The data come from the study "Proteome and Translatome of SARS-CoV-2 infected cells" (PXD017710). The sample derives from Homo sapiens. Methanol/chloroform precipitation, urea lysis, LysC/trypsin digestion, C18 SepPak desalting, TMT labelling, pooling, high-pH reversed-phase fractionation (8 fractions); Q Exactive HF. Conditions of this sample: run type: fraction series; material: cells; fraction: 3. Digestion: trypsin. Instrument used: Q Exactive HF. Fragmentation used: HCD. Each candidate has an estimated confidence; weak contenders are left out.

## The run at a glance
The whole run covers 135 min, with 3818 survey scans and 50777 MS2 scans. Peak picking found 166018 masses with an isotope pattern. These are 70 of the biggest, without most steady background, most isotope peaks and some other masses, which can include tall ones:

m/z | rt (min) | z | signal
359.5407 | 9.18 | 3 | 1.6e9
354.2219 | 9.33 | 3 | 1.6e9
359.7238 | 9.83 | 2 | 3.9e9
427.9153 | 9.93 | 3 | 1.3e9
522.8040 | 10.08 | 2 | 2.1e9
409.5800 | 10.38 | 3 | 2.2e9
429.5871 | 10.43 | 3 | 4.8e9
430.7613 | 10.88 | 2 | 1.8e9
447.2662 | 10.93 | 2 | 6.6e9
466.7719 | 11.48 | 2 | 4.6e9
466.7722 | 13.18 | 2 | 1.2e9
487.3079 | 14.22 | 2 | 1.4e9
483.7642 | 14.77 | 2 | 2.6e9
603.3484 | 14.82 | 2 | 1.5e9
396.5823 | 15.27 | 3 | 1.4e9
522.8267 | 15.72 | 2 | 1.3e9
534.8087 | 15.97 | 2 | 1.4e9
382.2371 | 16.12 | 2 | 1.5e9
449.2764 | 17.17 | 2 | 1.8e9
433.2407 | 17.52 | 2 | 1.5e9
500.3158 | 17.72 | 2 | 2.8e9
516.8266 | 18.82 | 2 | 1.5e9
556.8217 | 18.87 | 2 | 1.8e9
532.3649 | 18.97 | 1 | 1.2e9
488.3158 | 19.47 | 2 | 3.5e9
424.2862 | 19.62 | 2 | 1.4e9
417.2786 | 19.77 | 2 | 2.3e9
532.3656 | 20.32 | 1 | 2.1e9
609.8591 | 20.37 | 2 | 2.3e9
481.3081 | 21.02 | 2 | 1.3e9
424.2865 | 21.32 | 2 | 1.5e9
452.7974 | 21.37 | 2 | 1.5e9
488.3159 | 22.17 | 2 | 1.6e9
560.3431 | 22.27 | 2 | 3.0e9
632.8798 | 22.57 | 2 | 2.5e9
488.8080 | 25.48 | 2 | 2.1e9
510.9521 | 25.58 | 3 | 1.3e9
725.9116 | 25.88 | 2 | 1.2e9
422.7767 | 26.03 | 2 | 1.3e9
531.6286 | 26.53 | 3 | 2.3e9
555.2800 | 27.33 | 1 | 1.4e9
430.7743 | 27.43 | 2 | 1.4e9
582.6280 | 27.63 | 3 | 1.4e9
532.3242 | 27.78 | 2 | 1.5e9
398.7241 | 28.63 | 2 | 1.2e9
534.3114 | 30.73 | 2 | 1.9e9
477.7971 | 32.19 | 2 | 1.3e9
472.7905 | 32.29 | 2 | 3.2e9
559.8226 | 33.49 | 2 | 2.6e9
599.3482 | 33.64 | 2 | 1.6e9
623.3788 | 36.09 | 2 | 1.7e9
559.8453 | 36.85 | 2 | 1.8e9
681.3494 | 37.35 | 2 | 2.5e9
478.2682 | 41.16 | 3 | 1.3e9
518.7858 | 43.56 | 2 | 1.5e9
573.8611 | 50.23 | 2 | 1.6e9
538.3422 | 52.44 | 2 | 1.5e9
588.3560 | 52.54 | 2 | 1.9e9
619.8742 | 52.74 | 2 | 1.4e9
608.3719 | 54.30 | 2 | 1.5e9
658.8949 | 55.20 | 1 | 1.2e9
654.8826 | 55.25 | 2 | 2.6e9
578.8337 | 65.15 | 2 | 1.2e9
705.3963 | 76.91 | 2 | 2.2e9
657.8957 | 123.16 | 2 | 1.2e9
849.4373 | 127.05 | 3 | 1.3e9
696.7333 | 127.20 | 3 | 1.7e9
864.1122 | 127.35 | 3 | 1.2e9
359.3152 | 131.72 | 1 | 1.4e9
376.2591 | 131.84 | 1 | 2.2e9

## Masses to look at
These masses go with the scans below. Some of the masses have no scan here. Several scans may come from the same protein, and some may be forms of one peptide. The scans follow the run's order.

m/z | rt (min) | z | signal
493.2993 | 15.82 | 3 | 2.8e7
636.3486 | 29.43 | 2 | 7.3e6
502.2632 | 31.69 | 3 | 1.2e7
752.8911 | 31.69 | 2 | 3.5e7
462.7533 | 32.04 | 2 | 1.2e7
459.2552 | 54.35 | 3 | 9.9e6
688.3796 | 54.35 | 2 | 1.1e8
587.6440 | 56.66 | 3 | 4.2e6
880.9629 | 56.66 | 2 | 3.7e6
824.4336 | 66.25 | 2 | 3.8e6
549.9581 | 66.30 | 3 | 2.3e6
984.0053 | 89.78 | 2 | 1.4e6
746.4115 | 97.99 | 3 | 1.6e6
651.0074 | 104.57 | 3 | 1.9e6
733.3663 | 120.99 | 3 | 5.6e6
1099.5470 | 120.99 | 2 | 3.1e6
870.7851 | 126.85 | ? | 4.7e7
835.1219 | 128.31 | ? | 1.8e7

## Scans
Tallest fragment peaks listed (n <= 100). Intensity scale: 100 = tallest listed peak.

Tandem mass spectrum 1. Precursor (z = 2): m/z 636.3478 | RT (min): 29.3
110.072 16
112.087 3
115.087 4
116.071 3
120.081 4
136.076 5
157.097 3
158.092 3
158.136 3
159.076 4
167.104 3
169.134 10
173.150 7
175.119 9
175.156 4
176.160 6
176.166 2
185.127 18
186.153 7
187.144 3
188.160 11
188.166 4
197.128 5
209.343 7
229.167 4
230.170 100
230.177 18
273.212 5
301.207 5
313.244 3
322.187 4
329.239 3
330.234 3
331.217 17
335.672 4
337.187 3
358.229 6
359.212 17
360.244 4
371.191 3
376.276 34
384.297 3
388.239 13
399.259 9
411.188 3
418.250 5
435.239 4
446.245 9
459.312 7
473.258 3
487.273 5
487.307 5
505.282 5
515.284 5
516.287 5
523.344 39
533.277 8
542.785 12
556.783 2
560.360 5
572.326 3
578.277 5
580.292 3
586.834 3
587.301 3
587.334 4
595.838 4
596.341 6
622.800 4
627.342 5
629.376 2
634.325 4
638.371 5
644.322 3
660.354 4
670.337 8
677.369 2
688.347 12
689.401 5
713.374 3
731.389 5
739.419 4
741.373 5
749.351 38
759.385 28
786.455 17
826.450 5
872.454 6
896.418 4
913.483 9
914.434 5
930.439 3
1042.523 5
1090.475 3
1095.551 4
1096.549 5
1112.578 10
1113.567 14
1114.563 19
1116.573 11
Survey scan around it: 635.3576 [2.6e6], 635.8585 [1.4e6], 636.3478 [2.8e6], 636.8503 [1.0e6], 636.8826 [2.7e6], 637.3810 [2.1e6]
Assigned peaks: F immonium 120.081, intact tag 230.170, a1 331.217, b1 359.212, y1 376.276, a2 418.250, b2 446.245, a3 505.282, y2 523.344, b3 533.277, p-H2O++ 627.342, b4 634.325, y3 638.371, y4 739.419, b5 749.351, y5 826.450, b6 896.418, y6 913.483
First choice: (+229.16)-ESSTDFK(+229.16)
Chance of being right: 99%

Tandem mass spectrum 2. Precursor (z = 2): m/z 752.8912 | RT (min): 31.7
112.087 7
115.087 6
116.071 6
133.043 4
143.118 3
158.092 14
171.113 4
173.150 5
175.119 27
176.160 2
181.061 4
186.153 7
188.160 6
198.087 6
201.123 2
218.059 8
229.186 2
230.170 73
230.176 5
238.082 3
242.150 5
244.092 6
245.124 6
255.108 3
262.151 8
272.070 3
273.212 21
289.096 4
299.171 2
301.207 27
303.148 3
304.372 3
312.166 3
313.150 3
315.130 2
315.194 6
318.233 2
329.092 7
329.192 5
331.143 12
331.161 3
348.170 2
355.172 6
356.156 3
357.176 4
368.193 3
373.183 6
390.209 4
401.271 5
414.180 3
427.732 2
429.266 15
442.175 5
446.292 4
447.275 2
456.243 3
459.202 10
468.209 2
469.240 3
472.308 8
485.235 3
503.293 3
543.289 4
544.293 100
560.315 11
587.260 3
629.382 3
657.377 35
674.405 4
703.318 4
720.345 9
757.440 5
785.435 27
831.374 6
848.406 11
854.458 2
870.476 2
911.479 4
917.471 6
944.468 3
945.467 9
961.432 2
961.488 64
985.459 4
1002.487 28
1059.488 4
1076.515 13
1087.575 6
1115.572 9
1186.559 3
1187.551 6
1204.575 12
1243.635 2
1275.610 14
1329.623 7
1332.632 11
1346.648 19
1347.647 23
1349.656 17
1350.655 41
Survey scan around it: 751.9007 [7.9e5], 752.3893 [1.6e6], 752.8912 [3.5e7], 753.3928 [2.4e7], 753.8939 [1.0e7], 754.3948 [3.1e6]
Assigned peaks: R-NH3 immonium 112.087, C(cam) immonium 133.043, int GL-CO 143.118, y1-NH3 158.092, int GL 171.113, y1 175.119, int C(+57.02)G 218.059, intact tag 230.170, int IQ 242.150, int QD 244.092, y2-NH3 245.124, y2 262.151, a1 273.212, int QC(+57.02) 289.096, int GLQ 299.171, b1 301.207, int C(+57.02)GL 331.143, int QDI 357.176, y3-NH3 373.183, y3 390.209, a2 401.271, b2 429.266, int IQC(+57.02)G 459.202, int QDIQ 485.235, y4 503.293, y5-NH3 543.289, b3 544.293, y5 560.315, a4 629.382, b4 657.377, y6-NH3 703.318, y6 720.345, a5 757.440, b5 785.435, y7-NH3 831.374, y7 848.406, a6 917.471, y8-NH3 944.468, b6 945.467, y8 961.488, b7-NH3 985.459, b7 1002.487, y9-NH3 1059.488, y9 1076.515, a8 1087.575, b8 1115.572, y10-H2O 1186.559, y10-NH3 1187.551, y10 1204.575, b9 1243.635
First choice: (+229.16)-AQDIQC(+57.02)GLQSR
Chance of being right: 99%

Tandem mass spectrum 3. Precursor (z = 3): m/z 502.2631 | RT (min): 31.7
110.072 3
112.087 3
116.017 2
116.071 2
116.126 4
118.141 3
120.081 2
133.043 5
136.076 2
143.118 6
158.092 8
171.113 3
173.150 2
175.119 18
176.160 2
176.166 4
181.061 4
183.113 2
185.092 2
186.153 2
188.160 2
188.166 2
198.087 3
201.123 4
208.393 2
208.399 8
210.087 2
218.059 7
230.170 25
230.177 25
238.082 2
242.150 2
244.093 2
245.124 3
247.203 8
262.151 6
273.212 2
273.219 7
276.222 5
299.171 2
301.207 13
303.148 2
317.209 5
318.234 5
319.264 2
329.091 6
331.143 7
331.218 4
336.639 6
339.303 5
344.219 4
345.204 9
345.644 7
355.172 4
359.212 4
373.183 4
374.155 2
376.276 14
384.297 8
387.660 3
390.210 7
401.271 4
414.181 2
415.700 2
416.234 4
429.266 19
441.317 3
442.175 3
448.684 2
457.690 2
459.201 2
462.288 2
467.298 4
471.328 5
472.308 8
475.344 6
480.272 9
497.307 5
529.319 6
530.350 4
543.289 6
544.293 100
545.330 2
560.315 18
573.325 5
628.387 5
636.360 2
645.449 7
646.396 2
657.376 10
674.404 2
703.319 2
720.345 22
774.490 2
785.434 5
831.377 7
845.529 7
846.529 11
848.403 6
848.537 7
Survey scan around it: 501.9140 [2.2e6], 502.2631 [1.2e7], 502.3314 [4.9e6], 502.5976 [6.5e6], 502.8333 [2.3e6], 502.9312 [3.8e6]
The same neutral mass as scan 2, in a different charge state and at about the same time. Shared peaks include that scan's b4, b5, y1, y2, y3, y5, y6 and y7.
Assigned peaks: R-NH3 immonium 112.087, C(cam) immonium 133.043, int GL-CO 143.118, y1-NH3 158.092, int GL 171.113, y1 175.119, int C(+57.02)G 218.059, intact tag 230.170, int IQ 242.150, int QD 244.093, y2-NH3 245.124, y2 262.151, a1 273.212, int GLQ 299.171, b1 301.207, int C(+57.02)GL 331.143, y3-NH3 373.183, y3 390.210, a2 401.271, y7-H2O++ 415.700, b2 429.266, int IQC(+57.02)G 459.201, y5-NH3 543.289, b3 544.293, y5 560.315, b4 657.376, y6-NH3 703.319, y6 720.345, b5 785.434, y7-NH3 831.377, y7 848.403
First choice: (+229.16)-AQDIQC(+57.02)GLQSR
Chance of being right: 99%

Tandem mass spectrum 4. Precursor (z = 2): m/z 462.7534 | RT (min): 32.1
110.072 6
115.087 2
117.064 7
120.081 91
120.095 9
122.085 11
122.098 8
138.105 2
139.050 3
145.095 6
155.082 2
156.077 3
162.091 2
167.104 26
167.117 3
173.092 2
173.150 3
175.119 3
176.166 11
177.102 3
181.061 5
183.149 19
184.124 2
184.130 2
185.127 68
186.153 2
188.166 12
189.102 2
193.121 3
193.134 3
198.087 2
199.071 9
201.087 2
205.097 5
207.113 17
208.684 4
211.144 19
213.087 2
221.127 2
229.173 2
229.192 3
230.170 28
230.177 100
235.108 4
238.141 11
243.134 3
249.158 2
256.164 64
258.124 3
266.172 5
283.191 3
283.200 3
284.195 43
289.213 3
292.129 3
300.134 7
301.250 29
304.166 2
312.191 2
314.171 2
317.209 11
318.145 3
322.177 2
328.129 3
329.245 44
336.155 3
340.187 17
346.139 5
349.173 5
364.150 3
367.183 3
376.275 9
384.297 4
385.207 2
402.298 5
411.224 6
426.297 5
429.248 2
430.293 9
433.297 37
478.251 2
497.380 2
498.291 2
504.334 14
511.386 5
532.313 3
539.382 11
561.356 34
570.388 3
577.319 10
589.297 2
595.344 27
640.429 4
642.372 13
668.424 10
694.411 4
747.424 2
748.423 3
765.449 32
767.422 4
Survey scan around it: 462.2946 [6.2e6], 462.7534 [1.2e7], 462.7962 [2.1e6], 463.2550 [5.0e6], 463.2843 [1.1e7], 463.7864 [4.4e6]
Assigned peaks: F immonium 120.081, b2-H2O 199.071, intact tag 230.170, a3 336.155, b3-H2O 346.139, b3 364.150, y1 376.275, y2 433.297, y3 504.334, y4 561.356
First choice: (+42.01)-SSFGAGK(+229.16)
Chance of being right: 99%

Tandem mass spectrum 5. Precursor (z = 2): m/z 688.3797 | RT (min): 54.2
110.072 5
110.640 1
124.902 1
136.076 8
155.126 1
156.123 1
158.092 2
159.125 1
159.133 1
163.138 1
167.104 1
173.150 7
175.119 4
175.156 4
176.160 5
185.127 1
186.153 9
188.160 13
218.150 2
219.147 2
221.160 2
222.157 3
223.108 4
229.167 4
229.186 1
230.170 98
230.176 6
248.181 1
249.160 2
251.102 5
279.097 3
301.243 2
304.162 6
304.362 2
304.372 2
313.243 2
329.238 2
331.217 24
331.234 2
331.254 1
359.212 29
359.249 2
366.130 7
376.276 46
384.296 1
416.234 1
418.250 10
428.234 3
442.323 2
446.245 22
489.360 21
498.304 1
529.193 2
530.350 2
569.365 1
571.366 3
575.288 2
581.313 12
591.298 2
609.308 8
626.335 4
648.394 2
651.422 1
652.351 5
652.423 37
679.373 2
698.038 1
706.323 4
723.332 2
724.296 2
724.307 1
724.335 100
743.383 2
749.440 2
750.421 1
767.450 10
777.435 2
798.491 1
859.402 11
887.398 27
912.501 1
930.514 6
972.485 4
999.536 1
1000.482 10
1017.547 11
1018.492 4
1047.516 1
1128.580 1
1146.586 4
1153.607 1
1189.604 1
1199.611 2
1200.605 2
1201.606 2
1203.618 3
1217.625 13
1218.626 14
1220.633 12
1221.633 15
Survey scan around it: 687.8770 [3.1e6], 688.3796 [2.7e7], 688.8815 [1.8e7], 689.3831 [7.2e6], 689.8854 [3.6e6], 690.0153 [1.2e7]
Assigned peaks: Y immonium 136.076, int SY-CO 223.108, intact tag 230.170, int SY 251.102, int YD 279.097, a1 331.217, b1 359.212, y1-NH3 359.249, int SYD 366.130, y1 376.276, a2 418.250, b2-H2O 428.234, b2 446.245, y2 489.360, int SYDY 529.193, a3 581.313, b3-H2O 591.298, b3 609.308, y3 652.423, p-H2O++ 679.373, b4-H2O 706.323, b4 724.335, y4-H2O 749.440, y4-NH3 750.421, y4 767.450, a5 859.402, b5 887.398, y5-H2O 912.501, y5 930.514, a6 972.485, y6-H2O 999.536, b6 1000.482, y6 1017.547
First choice: (+229.16)-ESYDYLK(+229.16)
Chance of being right: 99%

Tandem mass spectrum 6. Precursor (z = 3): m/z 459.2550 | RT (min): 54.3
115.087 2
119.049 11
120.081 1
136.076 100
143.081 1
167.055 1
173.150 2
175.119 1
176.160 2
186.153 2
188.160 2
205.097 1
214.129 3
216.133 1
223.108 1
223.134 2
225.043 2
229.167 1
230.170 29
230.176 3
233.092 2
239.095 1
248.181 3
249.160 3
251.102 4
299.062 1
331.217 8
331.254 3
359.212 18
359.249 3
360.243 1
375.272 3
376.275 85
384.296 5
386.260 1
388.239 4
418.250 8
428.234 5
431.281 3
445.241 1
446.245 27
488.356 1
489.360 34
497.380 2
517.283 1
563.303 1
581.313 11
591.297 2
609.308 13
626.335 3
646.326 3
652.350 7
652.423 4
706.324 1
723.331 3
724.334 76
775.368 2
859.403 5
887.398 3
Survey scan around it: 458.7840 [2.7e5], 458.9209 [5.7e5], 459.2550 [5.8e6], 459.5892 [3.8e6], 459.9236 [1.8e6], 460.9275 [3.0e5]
The same neutral mass as scan 5, at another charge and at about the same time. The peaks in common include scan 5's b1, b2, b3, b4, b5, y1, y2 and y3.
Assigned peaks: Y immonium 136.076, int SY-CO 223.108, intact tag 230.170, int SY-H2O 233.092, int SY 251.102, a1 331.217, b1 359.212, y1-NH3 359.249, y1 376.275, a2 418.250, b2-H2O 428.234, b2 446.245, y2 489.360, a3 581.313, b3-H2O 591.297, b3 609.308, y3 652.423, b4-H2O 706.324, b4 724.334, a5 859.403, b5 887.398
First choice: (+229.16)-ESYDYLK(+229.16)
Chance of being right: 99%

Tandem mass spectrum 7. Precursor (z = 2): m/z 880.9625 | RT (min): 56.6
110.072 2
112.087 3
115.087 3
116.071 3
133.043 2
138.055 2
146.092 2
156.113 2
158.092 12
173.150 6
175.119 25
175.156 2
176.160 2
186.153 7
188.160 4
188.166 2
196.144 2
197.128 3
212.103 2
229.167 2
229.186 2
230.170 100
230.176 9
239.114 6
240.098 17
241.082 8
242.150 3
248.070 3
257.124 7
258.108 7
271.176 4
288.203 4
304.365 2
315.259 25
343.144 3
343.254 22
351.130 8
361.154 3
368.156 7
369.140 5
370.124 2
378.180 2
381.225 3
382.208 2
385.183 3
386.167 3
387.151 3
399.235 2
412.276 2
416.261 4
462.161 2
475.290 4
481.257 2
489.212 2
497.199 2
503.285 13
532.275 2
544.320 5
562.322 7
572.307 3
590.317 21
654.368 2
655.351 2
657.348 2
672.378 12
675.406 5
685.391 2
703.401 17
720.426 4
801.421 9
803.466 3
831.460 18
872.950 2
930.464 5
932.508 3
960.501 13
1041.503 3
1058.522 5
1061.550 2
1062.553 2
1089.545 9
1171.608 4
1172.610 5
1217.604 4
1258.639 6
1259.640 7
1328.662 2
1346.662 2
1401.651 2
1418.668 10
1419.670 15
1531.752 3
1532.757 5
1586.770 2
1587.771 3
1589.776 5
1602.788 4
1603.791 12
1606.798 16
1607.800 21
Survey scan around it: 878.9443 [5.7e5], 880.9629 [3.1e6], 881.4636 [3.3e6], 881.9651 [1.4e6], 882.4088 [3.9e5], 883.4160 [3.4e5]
Assigned peaks: R-NH3 immonium 112.087, C(cam) immonium 133.043, y1-NH3 158.092, y1 175.119, intact tag 230.170, int QE-H2O 240.098, int LQ 242.150, int C(+57.02)S 248.070, int QQ 257.124, int QE 258.108, y2-NH3 271.176, y2 288.203, a1 315.259, int C(+57.02)SL-H2O 343.144, b1 343.254, int C(+57.02)SL 361.154, int EQQ-H2O 368.156, int QEE-H2O 369.140, int QQQ 385.183, int EQQ 386.167, int QEE 387.151, y3-NH3 399.235, y3 416.261, a2 475.290, int C(+57.02)SLQ 489.212, b2 503.285, y4 544.320, a3 562.322, b3-H2O 572.307, b3 590.317, y5-NH3 655.351, y5 672.378, a4 675.406, b4-H2O 685.391, b4 703.401, y6 801.421, a5 803.466, b5 831.460, y7 930.464, a6 932.508, b6 960.501, y8-NH3 1041.503, y8 1058.522, a7 1061.550, a7 isotope 1062.553, b7 1089.545, y9 1171.608, y9 isotope 1172.610, b8 1217.604, y10 1258.639, y10 isotope 1259.640, y11-NH3 1401.651, y11 1418.668, y11 isotope 1419.670
First choice: (+229.16)-IC(+57.02)SLQEEQQQLR
Chance of being right: 99%

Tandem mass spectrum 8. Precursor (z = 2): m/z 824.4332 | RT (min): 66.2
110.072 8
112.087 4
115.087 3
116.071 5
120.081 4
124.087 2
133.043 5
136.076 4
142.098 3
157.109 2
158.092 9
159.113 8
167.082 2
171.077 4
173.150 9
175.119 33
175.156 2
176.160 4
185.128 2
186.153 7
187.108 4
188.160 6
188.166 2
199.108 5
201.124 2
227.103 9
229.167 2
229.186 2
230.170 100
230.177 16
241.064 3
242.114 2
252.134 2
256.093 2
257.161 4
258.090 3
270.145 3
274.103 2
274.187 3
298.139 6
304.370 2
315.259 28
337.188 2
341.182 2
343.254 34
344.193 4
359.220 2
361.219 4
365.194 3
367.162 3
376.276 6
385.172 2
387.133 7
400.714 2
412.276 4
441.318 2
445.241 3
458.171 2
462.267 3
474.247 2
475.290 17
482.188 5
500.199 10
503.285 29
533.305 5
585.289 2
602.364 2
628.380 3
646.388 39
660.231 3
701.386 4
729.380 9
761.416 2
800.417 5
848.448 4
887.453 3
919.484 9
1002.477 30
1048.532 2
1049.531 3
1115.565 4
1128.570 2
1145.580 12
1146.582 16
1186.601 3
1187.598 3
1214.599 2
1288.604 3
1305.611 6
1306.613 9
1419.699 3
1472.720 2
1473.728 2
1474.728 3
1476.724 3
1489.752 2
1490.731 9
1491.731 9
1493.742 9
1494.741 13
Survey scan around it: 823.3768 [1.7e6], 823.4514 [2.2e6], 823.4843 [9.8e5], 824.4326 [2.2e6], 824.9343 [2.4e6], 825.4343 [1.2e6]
Assigned peaks: R-NH3 immonium 112.087, C(cam) immonium 133.043, y1-H2O 157.109, y1-NH3 158.092, int SV-CO 159.113, y1 175.119, int IA 185.128, int SV 187.108, int PE-CO 199.108, int PE 227.103, intact tag 230.170, int ASD-H2O 256.093, y2-NH3 257.161, int C(+57.02)P 258.090, int ASD 274.103, y2 274.187, int PEA 298.139, a1 315.259, b1 343.254, y3-NH3 344.193, y3 361.219, int PEAS 385.172, int C(+57.02)PE 387.133, y4-NH3 445.241, int C(+57.02)PEA 458.171, y4 462.267, a2 475.290, int PEASD 500.199, b2 503.285, y5 533.305, y6-H2O 628.380, y6 646.388, a4 701.386, b4 729.380, y7 761.416, b5 800.417, y8 848.448, b6 887.453, y9 919.484, b7 1002.477, y10 1048.532, b8 1115.565, y11 1145.580, y11 isotope 1146.582, b9 1186.601, b9 isotope 1187.598, y12 1305.611
First choice: (+229.16)-LC(+57.02)PEASDIATSVR
Chance of being right: 99%

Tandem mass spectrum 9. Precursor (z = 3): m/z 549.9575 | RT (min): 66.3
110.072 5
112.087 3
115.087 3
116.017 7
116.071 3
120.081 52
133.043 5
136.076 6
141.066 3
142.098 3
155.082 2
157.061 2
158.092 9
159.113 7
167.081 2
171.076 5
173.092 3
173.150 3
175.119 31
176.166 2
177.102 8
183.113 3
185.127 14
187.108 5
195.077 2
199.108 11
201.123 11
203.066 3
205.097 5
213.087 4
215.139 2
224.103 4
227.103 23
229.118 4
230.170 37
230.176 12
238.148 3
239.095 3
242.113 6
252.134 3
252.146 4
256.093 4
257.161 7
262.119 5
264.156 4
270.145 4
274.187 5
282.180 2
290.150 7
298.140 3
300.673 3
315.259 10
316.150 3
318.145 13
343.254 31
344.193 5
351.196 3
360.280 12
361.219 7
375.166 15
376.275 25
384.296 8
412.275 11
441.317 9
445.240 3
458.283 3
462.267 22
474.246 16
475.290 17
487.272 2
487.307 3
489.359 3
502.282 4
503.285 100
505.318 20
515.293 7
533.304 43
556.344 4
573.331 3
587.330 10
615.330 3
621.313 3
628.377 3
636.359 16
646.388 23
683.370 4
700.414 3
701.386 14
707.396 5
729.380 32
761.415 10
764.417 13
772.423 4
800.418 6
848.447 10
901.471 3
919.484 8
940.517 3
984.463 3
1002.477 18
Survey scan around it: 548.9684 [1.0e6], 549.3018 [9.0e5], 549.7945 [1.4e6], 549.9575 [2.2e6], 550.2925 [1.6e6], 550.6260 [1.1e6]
The same neutral mass as scan 8, in a different charge state and at about the same time. Shared peaks include that scan's y2, y3, y4, y5, y6, y7, y8 and y9.
Assigned peaks: R-NH3 immonium 112.087, C(cam) immonium 133.043, int AT-H2O 155.082, y1-NH3 158.092, int SV-CO 159.113, int AT 173.092, y1 175.119, int IA 185.127, int SV 187.108, int PE-CO 199.108, int DI-CO 201.123, int SD 203.066, int PE 227.103, int DI 229.118, intact tag 230.170, y2-NH3 257.161, y2 274.187, int PEA 298.140, a1 315.259, int SDI 316.150, b1 343.254, y3-NH3 344.193, y3 361.219, y4-NH3 445.240, y4 462.267, a2 475.290, b2 503.285, y5-H2O 515.293, y5 533.304, y6-H2O 628.377, y6 646.388, a4 701.386, b4 729.380, y7 761.415, a5 772.423, b5 800.418, y8 848.447, y9-H2O 901.471, y9 919.484, b7-H2O 984.463, b7 1002.477
First choice: (+229.16)-LC(+57.02)PEASDIATSVR
Chance of being right: 99%

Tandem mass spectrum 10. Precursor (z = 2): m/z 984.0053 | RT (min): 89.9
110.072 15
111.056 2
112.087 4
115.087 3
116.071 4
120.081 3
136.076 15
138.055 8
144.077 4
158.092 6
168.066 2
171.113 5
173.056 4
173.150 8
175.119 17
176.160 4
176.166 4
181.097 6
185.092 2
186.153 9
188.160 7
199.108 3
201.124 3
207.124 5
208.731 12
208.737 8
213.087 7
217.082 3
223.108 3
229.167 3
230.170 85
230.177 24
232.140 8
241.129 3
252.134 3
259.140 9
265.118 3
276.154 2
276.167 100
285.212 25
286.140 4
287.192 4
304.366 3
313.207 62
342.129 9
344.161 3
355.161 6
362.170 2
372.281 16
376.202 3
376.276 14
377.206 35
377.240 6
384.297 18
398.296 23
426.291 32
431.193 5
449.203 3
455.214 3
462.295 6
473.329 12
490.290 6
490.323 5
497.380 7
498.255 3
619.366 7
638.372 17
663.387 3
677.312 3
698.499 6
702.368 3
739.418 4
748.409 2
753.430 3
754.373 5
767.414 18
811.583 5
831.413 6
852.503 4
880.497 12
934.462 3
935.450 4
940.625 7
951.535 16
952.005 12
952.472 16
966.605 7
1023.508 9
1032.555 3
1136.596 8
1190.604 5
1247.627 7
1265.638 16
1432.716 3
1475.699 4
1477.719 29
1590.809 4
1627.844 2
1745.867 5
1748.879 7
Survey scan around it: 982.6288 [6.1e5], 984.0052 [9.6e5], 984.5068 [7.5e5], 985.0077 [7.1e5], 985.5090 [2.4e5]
Assigned peaks: R-NH3 immonium 112.087, Y immonium 136.076, y1-NH3 158.092, y1 175.119, intact tag 230.170, y2-NH3 259.140, y2 276.167, int PDE 342.129, int PTY-H2O 344.161, int PTY 362.170, b1 377.206, b2-CH4SO 426.291, int PTYS 449.203, int IPDE 455.214, a2 462.295, b2 490.290, b4-CH4SO 638.372, int PTYSLD 677.312, b4 702.368, y6 754.373, b5-CH4SO 767.414, b5 831.413, b6-CH4SO 880.497, y8-H2O 934.462, y8-NH3 935.450, b7-CH4SO 951.535, p-CH4SO++ 952.005, y8 952.472, y9 1023.508, y10 1136.596, y11-H2O 1247.627, y11 1265.638, y13 1477.719, y14 1590.809, b13-CH4SO 1627.844
First choice: (+229.16)-M(+15.99)IPDELAPTYSLDTR
Chance of being right: 99%

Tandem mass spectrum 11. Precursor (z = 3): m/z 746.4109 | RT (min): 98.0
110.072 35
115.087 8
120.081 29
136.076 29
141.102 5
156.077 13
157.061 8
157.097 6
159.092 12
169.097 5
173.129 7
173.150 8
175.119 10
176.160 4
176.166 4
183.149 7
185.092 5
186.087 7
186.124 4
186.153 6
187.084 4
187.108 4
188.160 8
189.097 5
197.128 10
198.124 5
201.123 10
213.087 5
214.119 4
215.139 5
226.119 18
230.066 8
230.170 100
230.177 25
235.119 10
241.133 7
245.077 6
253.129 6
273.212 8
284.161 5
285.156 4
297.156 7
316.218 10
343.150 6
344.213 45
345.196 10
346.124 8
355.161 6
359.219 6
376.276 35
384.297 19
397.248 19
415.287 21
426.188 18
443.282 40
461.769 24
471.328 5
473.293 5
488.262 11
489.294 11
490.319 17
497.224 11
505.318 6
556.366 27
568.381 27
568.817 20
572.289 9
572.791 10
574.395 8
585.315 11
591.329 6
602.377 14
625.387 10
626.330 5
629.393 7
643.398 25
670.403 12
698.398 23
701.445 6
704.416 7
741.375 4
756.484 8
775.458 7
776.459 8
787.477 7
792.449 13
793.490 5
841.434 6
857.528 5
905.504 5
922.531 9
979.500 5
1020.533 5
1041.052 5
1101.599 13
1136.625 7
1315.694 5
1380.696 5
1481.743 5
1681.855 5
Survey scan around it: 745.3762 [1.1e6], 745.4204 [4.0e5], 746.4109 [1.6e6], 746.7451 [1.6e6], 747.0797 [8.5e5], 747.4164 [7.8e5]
Assigned peaks: F immonium 120.081, intact tag 230.170, a1 316.218, b1 344.213, int TED 346.124, y1 376.276, y4++ 397.248, a2 415.287, b2 443.282, y5++ 461.769, y2-NH3 473.293, y2 490.319, b3 556.366, y7++ 568.817, b4-H2O 625.387, y8++ 626.330, y3-NH3 629.393, b4 643.398, y10++ 741.375, b5 756.484, y4-NH3 776.459, y4 793.490, y12++ 841.434, b6 857.528, y5-NH3 905.504, y5 922.531, y6-NH3 1020.533, b8 1101.599, y7 1136.625, b10 1315.694, y9 1380.696, y10 1481.743, y12 1681.855
First choice: (+229.16)-NVISLTEDVDEFRNK(+229.16)
Chance of being right: 99%

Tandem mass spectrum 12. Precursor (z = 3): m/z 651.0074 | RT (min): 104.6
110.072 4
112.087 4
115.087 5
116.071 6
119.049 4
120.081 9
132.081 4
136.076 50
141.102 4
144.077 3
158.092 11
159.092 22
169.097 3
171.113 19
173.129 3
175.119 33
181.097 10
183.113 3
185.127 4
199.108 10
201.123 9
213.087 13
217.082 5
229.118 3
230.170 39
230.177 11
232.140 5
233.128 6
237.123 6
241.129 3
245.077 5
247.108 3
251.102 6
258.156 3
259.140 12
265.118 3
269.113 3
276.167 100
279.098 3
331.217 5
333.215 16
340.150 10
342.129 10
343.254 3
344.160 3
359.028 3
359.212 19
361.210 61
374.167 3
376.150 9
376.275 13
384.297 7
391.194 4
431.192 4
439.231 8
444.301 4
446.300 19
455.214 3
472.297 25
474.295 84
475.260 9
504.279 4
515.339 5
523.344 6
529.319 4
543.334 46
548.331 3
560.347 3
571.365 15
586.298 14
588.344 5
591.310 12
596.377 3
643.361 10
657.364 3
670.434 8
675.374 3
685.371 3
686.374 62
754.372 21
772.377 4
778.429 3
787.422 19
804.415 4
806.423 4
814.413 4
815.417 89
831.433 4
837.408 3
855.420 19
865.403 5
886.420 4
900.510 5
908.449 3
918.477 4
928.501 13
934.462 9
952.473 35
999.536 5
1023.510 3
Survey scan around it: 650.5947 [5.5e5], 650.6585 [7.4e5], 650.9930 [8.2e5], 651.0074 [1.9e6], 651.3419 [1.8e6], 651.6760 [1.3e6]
Against scan 10, the neutral mass is about 16.00 Da lighter. The peaks in common include that scan's y1, y2, y6, y8 and y9. Shifted by that mass: that scan's b1 to 361.210, b2 to 474.295, b4 to 686.374, b5 to 815.417.
Assigned peaks: R-NH3 immonium 112.087, Y immonium 136.076, int AP-CO 141.102, y1-NH3 158.092, int AP 169.097, int PT-CO 171.113, int SL-CO 173.129, y1 175.119, int PT-H2O 181.097, int SL-H2O 183.113, int LA 185.127, int PT 199.108, int SL 201.123, int PD 213.087, int DT 217.082, int LD 229.118, intact tag 230.170, int TY-CO 237.123, int DE 245.077, int TY-H2O 247.108, int YS 251.102, y2-H2O 258.156, y2-NH3 259.140, int TY 265.118, y2 276.167, a1 333.215, int PDE 342.129, b1 361.210, y3-NH3 374.167, y3 391.194, a2 446.300, int IPDE 455.214, b2 474.295, y4 504.279, y5 591.310, b4 686.374, y6 754.372, a5 787.422, b5 815.417, y7-H2O 837.408, y7 855.420, a6 900.510, b6 928.501, y8-H2O 934.462, y8 952.473, b7 999.536, y9 1023.510
First choice: (+229.16)-MIPDELAPTYSLDTR
Chance of being right: 99%

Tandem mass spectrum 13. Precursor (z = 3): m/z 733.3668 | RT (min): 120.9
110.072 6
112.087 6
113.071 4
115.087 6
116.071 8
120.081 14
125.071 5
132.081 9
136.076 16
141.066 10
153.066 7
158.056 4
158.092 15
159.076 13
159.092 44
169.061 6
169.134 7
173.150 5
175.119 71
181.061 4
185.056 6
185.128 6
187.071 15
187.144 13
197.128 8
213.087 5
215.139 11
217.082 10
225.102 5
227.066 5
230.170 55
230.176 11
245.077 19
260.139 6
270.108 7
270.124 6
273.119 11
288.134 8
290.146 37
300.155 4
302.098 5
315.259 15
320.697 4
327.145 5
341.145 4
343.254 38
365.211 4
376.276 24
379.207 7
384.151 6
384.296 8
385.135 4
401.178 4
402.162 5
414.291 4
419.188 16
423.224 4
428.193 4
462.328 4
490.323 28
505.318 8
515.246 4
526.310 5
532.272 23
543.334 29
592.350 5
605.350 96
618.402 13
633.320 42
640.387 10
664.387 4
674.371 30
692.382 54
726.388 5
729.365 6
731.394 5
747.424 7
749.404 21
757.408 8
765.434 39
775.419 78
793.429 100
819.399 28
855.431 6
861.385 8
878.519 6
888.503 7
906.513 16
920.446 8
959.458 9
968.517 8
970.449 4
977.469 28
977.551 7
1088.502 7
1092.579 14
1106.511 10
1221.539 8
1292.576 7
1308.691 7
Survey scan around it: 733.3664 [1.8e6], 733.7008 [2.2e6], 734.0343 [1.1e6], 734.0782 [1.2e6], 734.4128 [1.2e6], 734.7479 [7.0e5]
Assigned peaks: R-NH3 immonium 112.087, F immonium 120.081, int GT-H2O 141.066, y1-NH3 158.092, int GT 159.076, W immonium 159.092, y1 175.119, int IA 185.128, int AD 187.071, int TI-CO 187.144, int TI-H2O 197.128, int TI 215.139, int DE-CO 217.082, int DE-H2O 227.066, intact tag 230.170, int DE 245.077, int TW-CO 260.139, int TW-H2O 270.124, y2-NH3 273.119, int TW 288.134, y2 290.146, int IAD 300.155, int DEG 302.098, a1 315.259, b1 343.254, y3-H2O 401.178, y3-NH3 402.162, y3 419.188, a2 462.328, b2 490.323, y4-NH3 515.246, y4 532.272, b3 605.350, y5 633.320, a4 664.387, b4-H2O 674.371, b4 692.382, a5 765.434, b5-H2O 775.419, b5 793.429, y6 819.399, a6 878.519, b6-H2O 888.503, b6 906.513, y7 920.446, y8-H2O 959.458, y8 977.469, b7 977.551, y9-H2O 1088.502, b8 1092.579, y9 1106.511, y10 1221.539, y11 1292.576
First choice: (+229.16)-LFDSTIADEGTWTLEDR
Chance of being right: 99%
Further peaks fit a co-eluting peptide: (+229.16)-AIEPPPLDAVIEAEHTLR (3+), giving b2 414.291, y4 526.310, b3 543.334, b4 640.387, y6 726.388, y7 855.431, y8 968.517

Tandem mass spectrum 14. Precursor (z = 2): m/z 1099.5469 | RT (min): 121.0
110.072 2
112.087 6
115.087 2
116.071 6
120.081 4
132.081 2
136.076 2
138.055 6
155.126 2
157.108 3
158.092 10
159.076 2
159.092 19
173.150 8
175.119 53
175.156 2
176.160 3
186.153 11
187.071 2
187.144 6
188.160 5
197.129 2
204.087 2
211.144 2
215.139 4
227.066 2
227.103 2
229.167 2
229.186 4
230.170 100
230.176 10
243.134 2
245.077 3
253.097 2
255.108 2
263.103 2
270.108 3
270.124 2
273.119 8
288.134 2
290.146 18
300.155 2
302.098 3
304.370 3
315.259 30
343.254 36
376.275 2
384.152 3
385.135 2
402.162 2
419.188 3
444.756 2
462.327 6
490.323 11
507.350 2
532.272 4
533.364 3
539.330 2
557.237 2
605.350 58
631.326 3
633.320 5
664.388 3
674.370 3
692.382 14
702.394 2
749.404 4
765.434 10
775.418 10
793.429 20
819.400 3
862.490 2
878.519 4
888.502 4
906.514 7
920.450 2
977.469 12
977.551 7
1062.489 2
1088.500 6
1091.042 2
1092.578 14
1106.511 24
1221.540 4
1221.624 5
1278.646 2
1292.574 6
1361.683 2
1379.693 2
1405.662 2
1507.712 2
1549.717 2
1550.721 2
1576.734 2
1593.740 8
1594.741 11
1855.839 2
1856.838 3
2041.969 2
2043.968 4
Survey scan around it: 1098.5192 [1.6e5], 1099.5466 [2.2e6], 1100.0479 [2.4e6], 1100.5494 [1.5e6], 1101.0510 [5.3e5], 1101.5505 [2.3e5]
Same neutral mass as scan 13, in a different charge state and at about the same time. The peaks in common include that scan's y4, y5, y6, y7, y8, y9, y10 and y11.
Assigned peaks: R-NH3 immonium 112.087, F immonium 120.081, y1-H2O 157.108, y1-NH3 158.092, int GT 159.076, W immonium 159.092, y1 175.119, int AD 187.071, int TI-CO 187.144, int TI-H2O 197.129, int TI 215.139, int DE-H2O 227.066, intact tag 230.170, int LE 243.134, int DE 245.077, int FD 263.103, int TW-H2O 270.124, y2-NH3 273.119, int TW 288.134, y2 290.146, int IAD 300.155, int DEG 302.098, a1 315.259, b1 343.254, y3-NH3 402.162, y3 419.188, a2 462.327, b2 490.323, y4 532.272, b3 605.350, y5 633.320, a4 664.388, b4-H2O 674.370, b4 692.382, a5 765.434, b5-H2O 775.418, b5 793.429, y6 819.400, a6 878.519, b6-H2O 888.502, b6 906.514, y7 920.450, y8 977.469, b7 977.551, y9-H2O 1088.500, b8 1092.578, y9 1106.511, y10 1221.540, b9 1221.624, b10 1278.646, y11 1292.574, b11-H2O 1361.683, b11 1379.693, y12 1405.662, y14 1593.740, y14 isotope 1594.741, y16 1855.839, y16 isotope 1856.838
First choice: (+229.16)-LFDSTIADEGTWTLEDR
Chance of being right: 99%

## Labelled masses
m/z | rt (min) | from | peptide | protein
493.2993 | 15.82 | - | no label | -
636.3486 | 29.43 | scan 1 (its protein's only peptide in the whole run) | (+229.16)-ESSTDFK(+229.16) | SLC26A2 (rests on one peptide)
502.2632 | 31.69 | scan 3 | (+229.16)-AQDIQC(+57.02)GLQSR | NUDCD2
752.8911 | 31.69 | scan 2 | (+229.16)-AQDIQC(+57.02)GLQSR | NUDCD2
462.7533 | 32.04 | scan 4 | (+42.01)-SSFGAGK(+229.16) | EML2
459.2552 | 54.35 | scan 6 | (+229.16)-ESYDYLK(+229.16) | VPS29
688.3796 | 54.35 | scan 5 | (+229.16)-ESYDYLK(+229.16) | VPS29
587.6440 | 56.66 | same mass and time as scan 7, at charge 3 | (+229.16)-IC(+57.02)SLQEEQQQLR | RUFY1
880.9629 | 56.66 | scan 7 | (+229.16)-IC(+57.02)SLQEEQQQLR | RUFY1
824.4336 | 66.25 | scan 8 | (+229.16)-LC(+57.02)PEASDIATSVR | RUFY1
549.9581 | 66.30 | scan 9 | (+229.16)-LC(+57.02)PEASDIATSVR | RUFY1
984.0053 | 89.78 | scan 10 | (+229.16)-M(+15.99)IPDELAPTYSLDTR | EML2
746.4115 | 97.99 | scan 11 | (+229.16)-NVISLTEDVDEFRNK(+229.16) | ITGB4
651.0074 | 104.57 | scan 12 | (+229.16)-MIPDELAPTYSLDTR | EML2
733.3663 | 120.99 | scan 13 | (+229.16)-LFDSTIADEGTWTLEDR | NUDCD2
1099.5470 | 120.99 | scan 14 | (+229.16)-LFDSTIADEGTWTLEDR | NUDCD2
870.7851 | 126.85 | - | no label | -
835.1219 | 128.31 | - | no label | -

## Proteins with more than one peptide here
- Scans 2, 3, 13 and 14: 2 peptides of NudC domain-containing protein 2 (NUDCD2, Q8WVJ2). These scans cover residues 40-50 and 66-82 of its 157 residues.
- Scans 4, 10 and 12: 2 peptides of Echinoderm microtubule-associated protein-like 2 (EML2, O95834). These scans cover residues 2-8 and 33-47 of its 649 residues.
- Scans 7, 8 and 9: 2 peptides of RUN and FYVE domain-containing protein 1 (RUFY1, Q96T51). These scans cover residues 183-195 and 350-361 of its 708 residues.